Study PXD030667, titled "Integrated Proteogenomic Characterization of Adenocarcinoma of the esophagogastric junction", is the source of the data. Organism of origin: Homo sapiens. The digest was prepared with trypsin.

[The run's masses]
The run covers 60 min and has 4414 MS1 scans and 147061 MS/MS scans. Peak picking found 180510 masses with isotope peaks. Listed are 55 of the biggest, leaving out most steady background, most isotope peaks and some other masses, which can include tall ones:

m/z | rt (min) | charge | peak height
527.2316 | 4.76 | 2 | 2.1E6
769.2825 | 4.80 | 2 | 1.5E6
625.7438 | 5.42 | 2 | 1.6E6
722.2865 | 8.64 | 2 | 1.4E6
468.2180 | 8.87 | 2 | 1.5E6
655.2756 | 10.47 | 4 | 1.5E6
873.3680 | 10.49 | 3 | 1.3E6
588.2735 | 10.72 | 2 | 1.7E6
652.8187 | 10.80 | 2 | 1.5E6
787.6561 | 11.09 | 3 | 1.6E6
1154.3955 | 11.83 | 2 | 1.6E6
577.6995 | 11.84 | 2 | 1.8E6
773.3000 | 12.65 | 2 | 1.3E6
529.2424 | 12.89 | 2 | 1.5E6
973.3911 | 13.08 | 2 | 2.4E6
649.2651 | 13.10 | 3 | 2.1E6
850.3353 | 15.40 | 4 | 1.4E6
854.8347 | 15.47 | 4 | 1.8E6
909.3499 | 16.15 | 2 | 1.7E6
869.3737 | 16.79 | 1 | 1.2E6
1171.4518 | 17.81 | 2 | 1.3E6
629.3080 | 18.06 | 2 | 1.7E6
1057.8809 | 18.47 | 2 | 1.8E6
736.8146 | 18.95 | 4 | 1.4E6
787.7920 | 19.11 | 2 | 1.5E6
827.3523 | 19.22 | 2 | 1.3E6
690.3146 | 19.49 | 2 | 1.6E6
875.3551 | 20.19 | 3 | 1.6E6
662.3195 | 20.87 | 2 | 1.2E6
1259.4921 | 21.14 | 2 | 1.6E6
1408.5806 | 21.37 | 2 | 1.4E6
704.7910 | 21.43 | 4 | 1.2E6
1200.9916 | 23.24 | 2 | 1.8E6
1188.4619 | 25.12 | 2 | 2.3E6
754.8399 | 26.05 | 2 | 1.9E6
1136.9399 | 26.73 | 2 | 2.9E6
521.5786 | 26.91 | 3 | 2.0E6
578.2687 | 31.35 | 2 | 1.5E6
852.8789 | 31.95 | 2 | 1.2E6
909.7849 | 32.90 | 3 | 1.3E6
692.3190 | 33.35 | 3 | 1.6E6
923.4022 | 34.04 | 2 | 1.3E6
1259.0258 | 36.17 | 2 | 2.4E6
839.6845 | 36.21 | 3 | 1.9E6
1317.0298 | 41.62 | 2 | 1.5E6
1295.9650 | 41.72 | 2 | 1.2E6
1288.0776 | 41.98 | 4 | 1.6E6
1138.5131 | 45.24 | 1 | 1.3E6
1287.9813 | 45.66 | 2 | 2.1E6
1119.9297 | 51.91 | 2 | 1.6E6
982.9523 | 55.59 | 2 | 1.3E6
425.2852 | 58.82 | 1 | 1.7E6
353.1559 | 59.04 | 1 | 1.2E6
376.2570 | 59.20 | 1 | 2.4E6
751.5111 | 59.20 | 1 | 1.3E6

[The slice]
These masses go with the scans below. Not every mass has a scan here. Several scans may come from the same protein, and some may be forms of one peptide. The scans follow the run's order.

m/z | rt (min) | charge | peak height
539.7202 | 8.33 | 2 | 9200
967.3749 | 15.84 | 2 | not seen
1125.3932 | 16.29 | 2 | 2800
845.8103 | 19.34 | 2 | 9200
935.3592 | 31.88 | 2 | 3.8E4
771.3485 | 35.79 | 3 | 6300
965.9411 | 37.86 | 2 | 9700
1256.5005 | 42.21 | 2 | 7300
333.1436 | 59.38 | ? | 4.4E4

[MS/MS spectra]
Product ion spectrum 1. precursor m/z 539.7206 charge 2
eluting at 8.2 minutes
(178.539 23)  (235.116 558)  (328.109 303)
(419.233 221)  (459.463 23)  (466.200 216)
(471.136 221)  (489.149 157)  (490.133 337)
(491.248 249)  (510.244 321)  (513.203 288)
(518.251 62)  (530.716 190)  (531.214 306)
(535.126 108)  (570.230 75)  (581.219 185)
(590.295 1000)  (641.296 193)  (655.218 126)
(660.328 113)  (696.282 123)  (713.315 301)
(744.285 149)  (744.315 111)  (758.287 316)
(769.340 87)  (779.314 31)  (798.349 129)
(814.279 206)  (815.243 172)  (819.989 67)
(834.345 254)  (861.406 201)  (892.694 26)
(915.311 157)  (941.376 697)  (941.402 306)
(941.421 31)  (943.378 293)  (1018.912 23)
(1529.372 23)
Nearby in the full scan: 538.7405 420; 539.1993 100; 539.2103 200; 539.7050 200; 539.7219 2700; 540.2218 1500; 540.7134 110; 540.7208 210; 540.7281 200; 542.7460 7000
Putative IDs:
1. HPSS[Phospho]PC[Carbamidomethyl]SVK (medium, 75%)
2. HPS[Phospho]SPC[Carbamidomethyl]SVK (very low, 20%)
Same sequence; the site is what is uncertain.
Peaks accounted for under the best match:
590.295: y5
941.376: y8
235.116: b2
531.214: precursor-NH3++
834.345: b8-H3PO4
471.136: b4-H2O
530.716: precursor-H2O++
815.243: b7-H2O
489.149: b4

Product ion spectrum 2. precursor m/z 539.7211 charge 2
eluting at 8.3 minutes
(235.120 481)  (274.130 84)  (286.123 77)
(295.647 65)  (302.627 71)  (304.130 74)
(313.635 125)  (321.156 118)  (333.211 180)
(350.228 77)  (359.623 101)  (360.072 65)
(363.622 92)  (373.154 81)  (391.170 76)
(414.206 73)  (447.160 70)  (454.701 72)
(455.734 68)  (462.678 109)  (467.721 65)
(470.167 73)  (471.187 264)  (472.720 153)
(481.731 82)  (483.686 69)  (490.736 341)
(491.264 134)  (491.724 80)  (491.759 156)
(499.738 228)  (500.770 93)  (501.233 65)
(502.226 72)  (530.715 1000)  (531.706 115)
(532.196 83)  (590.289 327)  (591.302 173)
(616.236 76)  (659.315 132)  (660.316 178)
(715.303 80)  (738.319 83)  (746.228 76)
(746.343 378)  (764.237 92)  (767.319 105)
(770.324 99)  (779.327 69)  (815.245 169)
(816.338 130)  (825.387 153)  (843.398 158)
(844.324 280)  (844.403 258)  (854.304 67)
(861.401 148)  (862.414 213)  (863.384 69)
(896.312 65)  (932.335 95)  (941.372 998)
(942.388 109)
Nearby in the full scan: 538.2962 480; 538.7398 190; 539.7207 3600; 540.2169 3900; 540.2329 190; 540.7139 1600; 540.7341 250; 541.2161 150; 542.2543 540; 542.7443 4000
Putative IDs:
1. HPSS[Phospho]PC[Carbamidomethyl]SVK (fairly high, 90%)
2. HPS[Phospho]SPC[Carbamidomethyl]SVK (very low, 5%)
Same sequence; the site is what is uncertain.
Peaks accounted for under the best match:
530.715: precursor-H2O++
941.372: y8
235.120: b2
746.343: y7-H3PO4
490.736: precursor-H3PO4++
590.289: y5
844.324: y7
471.187: y8++
333.211: y3
815.245: b7-H2O
843.398: y8-H3PO4
659.315: y6-H3PO4
462.678: y8-NH3++
932.335: b8
391.170: b4-H3PO4
746.228: b6
295.647: y5++

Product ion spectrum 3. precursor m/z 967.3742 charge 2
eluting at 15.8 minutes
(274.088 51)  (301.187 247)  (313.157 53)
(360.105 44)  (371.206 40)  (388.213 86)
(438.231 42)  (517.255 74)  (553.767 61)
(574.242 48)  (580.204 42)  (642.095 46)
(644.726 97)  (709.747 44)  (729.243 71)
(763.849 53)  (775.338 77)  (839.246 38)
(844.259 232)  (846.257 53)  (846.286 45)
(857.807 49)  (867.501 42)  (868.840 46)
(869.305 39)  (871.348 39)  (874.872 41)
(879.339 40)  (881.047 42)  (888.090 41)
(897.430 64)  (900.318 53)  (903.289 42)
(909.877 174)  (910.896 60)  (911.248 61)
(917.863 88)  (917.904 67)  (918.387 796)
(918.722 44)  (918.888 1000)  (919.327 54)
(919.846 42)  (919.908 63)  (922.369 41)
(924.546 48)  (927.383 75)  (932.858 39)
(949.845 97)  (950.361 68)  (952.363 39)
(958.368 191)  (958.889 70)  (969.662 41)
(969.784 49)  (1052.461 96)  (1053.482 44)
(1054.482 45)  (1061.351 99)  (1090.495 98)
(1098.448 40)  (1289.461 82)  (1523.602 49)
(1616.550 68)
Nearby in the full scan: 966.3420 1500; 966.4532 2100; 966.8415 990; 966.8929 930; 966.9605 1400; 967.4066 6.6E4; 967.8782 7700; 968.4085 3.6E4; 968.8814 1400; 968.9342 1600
Putative IDs:
1. S[Phospho]RSTC[Carbamidomethyl]GDSEVEEESPGK (low, 60%)
2. SRS[Phospho]TC[Carbamidomethyl]GDSEVEEESPGK (very low, 35%)
Same sequence; the site is what is uncertain.
Peaks accounted for under the best match:
918.888: precursor-H3PO4++ isotope
918.387: precursor-H3PO4++
301.187: y3
844.259: b7
958.368: precursor-H2O++
1090.495: y10
644.726: b11++
388.213: y4
775.338: y7
517.255: y5
729.243: b6
1616.550: b14-NH3
313.157: b3-H3PO4
1523.602: y14
574.242: b5-H3PO4
580.204: b10++
874.872: y16-H2O++

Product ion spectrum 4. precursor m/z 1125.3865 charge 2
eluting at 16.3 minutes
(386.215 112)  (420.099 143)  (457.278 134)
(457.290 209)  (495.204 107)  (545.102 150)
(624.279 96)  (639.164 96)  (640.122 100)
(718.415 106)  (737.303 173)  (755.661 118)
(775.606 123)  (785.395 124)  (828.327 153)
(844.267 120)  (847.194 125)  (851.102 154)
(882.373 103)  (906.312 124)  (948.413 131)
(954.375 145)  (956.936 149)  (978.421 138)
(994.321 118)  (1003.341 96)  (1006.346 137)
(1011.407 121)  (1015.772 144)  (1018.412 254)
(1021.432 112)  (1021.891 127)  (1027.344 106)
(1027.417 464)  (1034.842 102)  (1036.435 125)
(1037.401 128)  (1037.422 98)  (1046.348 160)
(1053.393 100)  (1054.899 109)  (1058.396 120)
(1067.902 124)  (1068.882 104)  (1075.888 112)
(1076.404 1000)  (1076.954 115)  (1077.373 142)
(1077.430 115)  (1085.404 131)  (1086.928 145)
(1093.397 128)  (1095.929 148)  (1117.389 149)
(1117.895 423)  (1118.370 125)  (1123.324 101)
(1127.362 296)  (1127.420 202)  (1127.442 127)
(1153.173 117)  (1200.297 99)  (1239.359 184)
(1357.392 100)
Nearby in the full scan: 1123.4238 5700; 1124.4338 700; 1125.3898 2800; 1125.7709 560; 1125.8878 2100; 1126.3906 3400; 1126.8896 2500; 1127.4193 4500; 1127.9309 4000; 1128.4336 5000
Putative IDs:
1. S[Phospho]RSTC[Carbamidomethyl]GDS[Phospho]EVEEES[Phospho]PGKR (very low, 20%)
2. SRS[Phospho]TC[Carbamidomethyl]GDS[Phospho]EVEEES[Phospho]PGKR (very low, 10%)
Same sequence; the site is what is uncertain.
Peaks accounted for under the best match:
1076.404: precursor-H3PO4++
457.290: y4
1239.359: b10
1011.407: y8
844.267: b7
882.373: y7
624.279: y5

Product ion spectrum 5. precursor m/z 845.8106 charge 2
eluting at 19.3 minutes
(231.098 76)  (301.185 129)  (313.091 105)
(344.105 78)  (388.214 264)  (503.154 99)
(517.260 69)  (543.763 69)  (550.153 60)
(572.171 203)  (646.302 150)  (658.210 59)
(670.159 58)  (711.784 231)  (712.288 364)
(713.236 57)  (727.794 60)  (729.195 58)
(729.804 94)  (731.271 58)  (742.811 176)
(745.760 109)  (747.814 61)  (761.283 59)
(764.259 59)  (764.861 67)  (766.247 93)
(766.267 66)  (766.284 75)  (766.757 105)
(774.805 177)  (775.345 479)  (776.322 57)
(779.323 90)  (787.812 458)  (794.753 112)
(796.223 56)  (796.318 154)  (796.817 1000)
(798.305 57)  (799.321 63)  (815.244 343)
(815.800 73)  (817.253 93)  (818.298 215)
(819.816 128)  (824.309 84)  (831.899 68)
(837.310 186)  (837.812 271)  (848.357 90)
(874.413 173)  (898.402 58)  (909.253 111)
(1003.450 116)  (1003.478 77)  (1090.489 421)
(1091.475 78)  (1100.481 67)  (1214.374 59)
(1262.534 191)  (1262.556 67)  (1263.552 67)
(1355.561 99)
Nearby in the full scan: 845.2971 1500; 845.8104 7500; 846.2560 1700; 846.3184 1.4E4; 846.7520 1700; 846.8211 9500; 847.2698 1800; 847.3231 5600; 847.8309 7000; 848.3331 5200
Putative IDs:
1. S[Phospho]TC[Carbamidomethyl]GDSEVEEESPGK (medium, 75%)
2. ST[Phospho]C[Carbamidomethyl]GDSEVEEESPGK (very low, 20%)
Same sequence; the site is what is uncertain.
Peaks accounted for under the best match:
796.817: precursor-H3PO4++
775.345: y7
1090.489: y10
712.288: y13++ isotope
388.214: y4
711.784: y13++
818.298: b8-H3PO4
1262.534: y12
874.413: y8
646.302: y6
301.185: y3
1003.450: y9
503.154: b5-H3PO4
517.260: y5
670.159: b6-H2O

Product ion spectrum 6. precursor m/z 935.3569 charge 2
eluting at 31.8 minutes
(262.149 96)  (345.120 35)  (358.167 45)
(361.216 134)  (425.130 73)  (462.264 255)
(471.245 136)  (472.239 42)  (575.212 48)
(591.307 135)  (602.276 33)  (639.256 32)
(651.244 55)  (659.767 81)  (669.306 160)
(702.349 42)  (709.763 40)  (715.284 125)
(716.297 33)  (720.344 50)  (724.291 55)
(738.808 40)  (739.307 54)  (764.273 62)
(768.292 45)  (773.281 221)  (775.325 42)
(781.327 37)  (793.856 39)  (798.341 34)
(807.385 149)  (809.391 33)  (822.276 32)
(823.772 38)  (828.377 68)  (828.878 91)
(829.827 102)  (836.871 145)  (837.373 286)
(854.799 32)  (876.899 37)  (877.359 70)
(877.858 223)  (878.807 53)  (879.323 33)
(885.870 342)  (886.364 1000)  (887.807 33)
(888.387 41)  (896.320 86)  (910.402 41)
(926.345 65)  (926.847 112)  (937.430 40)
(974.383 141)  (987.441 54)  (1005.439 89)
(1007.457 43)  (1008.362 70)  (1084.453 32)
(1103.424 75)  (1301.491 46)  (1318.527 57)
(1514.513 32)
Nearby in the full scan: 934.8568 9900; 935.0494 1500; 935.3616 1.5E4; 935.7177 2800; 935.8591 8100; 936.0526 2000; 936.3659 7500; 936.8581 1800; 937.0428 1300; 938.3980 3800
Putative IDs:
1. LLEDS[Phospho]EES[Phospho]SEETVSR (fairly high, 90%)
2. LLEDS[Phospho]EESS[Phospho]EETVSR (very low, 10%)
Same sequence; the site is what is uncertain.
Peaks accounted for under the best match:
886.364: precursor-H3PO4++
462.264: y4
773.281: y13-H3PO4++
669.306: b6-H3PO4
807.385: y7
974.383: y8
471.245: b4
591.307: y5
361.216: y3
926.847: precursor-NH3++
829.827: y14-H3PO4++
262.149: y2
1005.439: y9-H3PO4
896.320: b7
1103.424: y9
926.345: precursor-H2O++
651.244: y11-H3PO4++
878.807: y14++
720.344: y6
1301.491: y11-H3PO4
702.349: y6-H2O
798.341: b7-H3PO4
1514.513: y12
822.276: y13++

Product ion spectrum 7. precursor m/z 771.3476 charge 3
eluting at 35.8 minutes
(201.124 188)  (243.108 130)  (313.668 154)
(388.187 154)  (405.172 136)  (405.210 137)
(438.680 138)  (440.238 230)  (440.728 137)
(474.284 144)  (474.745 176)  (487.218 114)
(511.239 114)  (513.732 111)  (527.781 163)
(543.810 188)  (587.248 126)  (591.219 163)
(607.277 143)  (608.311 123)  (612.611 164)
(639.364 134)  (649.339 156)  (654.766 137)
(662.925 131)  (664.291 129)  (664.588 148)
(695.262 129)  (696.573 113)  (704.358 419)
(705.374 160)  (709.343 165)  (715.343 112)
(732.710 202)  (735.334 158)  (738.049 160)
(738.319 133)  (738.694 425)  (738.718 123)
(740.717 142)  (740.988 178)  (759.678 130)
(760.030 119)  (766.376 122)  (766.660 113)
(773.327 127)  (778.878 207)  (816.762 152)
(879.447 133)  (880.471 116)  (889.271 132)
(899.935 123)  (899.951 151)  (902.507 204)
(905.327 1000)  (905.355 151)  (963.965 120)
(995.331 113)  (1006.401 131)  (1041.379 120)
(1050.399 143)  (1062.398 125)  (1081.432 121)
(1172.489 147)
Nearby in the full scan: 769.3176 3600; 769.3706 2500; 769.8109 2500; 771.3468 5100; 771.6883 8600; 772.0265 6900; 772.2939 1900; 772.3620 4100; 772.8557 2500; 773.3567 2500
Putative IDs:
1. [Gln->pyro-Glu]-QGGRC[Carbamidomethyl]S[Phospho]PVPGLSSSPSGSPLHGK (low, 50%)
Peaks accounted for:
905.327: b8
738.694: precursor-H3PO4+++
704.358: y15++
440.238: y9++
474.745: y10-H2O++
1172.489: b11
1041.379: b10-H2O

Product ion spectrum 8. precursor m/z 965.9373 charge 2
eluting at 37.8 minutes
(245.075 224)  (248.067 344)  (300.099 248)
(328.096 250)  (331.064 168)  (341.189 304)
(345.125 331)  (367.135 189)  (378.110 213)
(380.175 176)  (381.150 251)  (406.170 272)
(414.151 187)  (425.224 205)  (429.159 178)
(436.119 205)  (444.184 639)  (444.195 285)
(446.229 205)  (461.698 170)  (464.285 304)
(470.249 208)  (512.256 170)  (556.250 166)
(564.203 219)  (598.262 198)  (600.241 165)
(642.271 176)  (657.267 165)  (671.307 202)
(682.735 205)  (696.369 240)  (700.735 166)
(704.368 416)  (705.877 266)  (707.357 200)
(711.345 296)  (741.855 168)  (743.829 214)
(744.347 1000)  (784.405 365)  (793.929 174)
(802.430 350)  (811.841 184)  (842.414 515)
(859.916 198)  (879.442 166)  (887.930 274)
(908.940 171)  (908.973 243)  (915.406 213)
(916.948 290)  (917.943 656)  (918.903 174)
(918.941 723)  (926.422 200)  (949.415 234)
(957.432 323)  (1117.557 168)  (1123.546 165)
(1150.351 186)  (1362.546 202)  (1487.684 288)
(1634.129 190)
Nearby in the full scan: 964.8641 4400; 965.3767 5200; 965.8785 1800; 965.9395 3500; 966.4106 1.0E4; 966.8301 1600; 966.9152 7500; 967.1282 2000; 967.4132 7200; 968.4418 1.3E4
Putative IDs:
1. C[Carbamidomethyl]SPVPGLSSSPSGS[Phospho]PLHGK (very low, 35%)
2. C[Carbamidomethyl]SPVPGLSSS[Phospho]PSGSPLHGK (very low, 20%)
3. C[Carbamidomethyl]SPVPGLSSSPS[Phospho]GSPLHGK (very low, 15%)
4. C[Carbamidomethyl]SPVPGLSS[Phospho]SPSGSPLHGK (very low, 10%)
Same sequence; the site is what is uncertain.
Peaks accounted for under the best match:
744.347: y15++
842.414: y17++
248.067: b2
345.125: b3
957.432: precursor-NH3++
341.189: y3
464.285: internal PVPGL
711.345: b7
916.948: precursor-H3PO4++
1487.684: y15
444.195: b4
1362.546: b14-H2O
598.262: b6

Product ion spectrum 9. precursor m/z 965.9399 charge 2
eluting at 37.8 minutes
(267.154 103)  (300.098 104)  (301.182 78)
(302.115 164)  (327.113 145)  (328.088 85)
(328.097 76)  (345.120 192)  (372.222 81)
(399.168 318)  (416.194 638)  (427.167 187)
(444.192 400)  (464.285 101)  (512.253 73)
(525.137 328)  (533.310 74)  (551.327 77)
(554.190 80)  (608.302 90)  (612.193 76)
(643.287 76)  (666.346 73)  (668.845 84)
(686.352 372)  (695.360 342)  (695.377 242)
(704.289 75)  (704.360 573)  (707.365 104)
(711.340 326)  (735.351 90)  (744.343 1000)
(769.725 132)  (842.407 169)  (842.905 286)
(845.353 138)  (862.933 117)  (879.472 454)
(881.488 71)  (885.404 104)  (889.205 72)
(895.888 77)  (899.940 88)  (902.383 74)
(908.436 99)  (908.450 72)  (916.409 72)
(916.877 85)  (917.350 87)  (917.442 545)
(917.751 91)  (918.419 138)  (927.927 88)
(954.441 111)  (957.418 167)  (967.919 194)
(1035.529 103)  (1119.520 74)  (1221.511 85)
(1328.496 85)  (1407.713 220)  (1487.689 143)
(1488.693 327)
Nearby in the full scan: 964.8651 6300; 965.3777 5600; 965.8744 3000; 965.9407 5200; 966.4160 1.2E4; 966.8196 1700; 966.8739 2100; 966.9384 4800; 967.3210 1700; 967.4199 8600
Putative IDs:
1. C[Carbamidomethyl]SPVPGLSSS[Phospho]PSGSPLHGK (fairly high, 90%)
Peaks accounted for:
744.343: y15++
416.194: a4
879.472: y9
444.192: b4
695.360: y15-H3PO4++
711.340: b7
842.905: y17++ isotope
695.377: y7
345.120: b3
842.407: y17++
957.418: precursor-NH3++
327.113: b3-H2O
1487.689: y15
954.441: b10-H3PO4
885.404: b9
1035.529: y11-H3PO4
464.285: internal PVPGL
735.351: y15-H2O++
551.327: y5

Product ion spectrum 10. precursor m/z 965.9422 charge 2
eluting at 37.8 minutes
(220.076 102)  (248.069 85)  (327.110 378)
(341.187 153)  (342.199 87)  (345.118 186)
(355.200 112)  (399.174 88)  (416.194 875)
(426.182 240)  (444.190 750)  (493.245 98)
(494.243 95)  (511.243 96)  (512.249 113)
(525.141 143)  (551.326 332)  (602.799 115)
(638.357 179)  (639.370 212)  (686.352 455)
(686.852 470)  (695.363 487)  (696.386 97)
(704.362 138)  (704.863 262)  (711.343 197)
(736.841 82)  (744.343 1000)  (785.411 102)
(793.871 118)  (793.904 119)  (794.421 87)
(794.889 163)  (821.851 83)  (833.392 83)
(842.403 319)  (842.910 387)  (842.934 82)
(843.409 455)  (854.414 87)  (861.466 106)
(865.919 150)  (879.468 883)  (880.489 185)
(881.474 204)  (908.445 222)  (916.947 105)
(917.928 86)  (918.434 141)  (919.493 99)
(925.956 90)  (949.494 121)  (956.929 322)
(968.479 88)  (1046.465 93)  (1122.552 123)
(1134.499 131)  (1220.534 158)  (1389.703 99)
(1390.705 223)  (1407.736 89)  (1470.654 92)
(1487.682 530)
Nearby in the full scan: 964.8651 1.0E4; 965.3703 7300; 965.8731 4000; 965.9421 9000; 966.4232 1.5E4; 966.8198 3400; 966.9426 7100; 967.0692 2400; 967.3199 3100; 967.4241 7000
Same precursor as scan 9 and at about the same time. The peaks in common include that scan's b3, b4, b7, y5, y9, y15, y15++ and y17++.
Putative IDs:
1. C[Carbamidomethyl]SPVPGLSSS[Phospho]PSGSPLHGK (fairly high, 95%)
Peaks accounted for:
744.343: y15++
879.468: y9
416.194: a4
444.190: b4
1487.682: y15
695.363: y15-H3PO4++
843.409: y17++ 2nd isotope
842.910: y17++ isotope
327.110: b3-H2O
551.326: y5
956.929: precursor-H2O++
842.403: y17++
426.182: b4-H2O
711.343: b7
345.118: b3
638.357: y6
1220.534: y12
341.187: y3
1122.552: y12-H3PO4
793.871: y16++
861.466: y9-H2O
916.947: precursor-H3PO4++
220.076: a2
1389.703: y15-H3PO4
1046.465: y10
1470.654: y15-NH3
248.069: b2
833.392: y17-H2O++

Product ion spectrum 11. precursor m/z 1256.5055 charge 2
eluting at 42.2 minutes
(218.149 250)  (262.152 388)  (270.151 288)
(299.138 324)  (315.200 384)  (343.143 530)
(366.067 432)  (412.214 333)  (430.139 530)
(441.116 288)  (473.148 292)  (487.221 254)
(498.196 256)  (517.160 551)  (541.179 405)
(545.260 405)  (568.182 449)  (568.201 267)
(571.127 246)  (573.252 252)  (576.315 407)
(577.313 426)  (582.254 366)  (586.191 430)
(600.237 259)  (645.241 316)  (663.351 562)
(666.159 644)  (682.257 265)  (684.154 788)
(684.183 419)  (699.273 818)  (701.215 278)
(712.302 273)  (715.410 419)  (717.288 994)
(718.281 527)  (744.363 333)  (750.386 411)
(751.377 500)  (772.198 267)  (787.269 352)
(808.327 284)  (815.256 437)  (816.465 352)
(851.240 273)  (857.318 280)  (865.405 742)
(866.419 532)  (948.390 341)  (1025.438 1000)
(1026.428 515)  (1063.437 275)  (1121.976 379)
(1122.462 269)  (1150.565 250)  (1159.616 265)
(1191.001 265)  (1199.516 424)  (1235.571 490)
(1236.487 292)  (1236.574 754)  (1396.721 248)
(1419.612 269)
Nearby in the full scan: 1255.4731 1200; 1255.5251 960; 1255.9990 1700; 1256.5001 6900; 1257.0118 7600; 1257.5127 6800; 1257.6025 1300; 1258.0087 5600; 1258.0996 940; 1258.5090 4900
Putative IDs:
1. C[Carbamidomethyl]ASESSISSSNS[Phospho]PLC[Carbamidomethyl]DSSFNAPK (very low, 25%)
2. C[Carbamidomethyl]AS[Phospho]ESSISSSNSPLC[Carbamidomethyl]DSSFNAPK (very low, 15%)
3. C[Carbamidomethyl]ASESS[Phospho]ISSSNSPLC[Carbamidomethyl]DSSFNAPK (very low, 15%)
4. C[Carbamidomethyl]ASES[Phospho]SISSSNSPLC[Carbamidomethyl]DSSFNAPK (very low, 10%)
Same sequence; the site is what is uncertain.
Peaks accounted for under the best match:
1025.438: y9
717.288: b7-H2O
865.405: y8
663.351: y6
430.139: b4-H2O
1235.571: y11
750.386: y7
576.315: y5
315.200: y3
412.214: y4-NH3

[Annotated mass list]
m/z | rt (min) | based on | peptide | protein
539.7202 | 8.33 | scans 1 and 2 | HPSS[Phospho]PC[Carbamidomethyl]SVK (site uncertain) | BRD1
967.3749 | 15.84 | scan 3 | S[Phospho]RSTC[Carbamidomethyl]GDSEVEEESPGK (site uncertain) | BRD1
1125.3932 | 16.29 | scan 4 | S[Phospho]RSTC[Carbamidomethyl]GDS[Phospho]EVEEES[Phospho]PGKR (only a guess) | BRD1, if the peptide is right
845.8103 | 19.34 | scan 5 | S[Phospho]TC[Carbamidomethyl]GDSEVEEESPGK (site uncertain) | BRD1
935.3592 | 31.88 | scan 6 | LLEDS[Phospho]EES[Phospho]SEETVSR (site uncertain) | DHX16
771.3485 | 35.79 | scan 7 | [Gln->pyro-Glu]-QGGRC[Carbamidomethyl]S[Phospho]PVPGLSSSPSGSPLHGK (only a guess) | BCAS3, if the peptide is right
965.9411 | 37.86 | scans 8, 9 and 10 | C[Carbamidomethyl]SPVPGLSSS[Phospho]PSGSPLHGK | BCAS3
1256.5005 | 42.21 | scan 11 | C[Carbamidomethyl]ASESSISSSNS[Phospho]PLC[Carbamidomethyl]DSSFNAPK (only a guess) | BRD1, if the peptide is right
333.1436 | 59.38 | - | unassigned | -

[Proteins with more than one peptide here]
- Scans 1, 2, 3 and 5: 3 peptides of Bromodomain-containing protein 1 (BRD1, O95696). These scans cover residues 15-23 and 801-817 of its 1058 residues. Scans 4 and 11 may belong here too.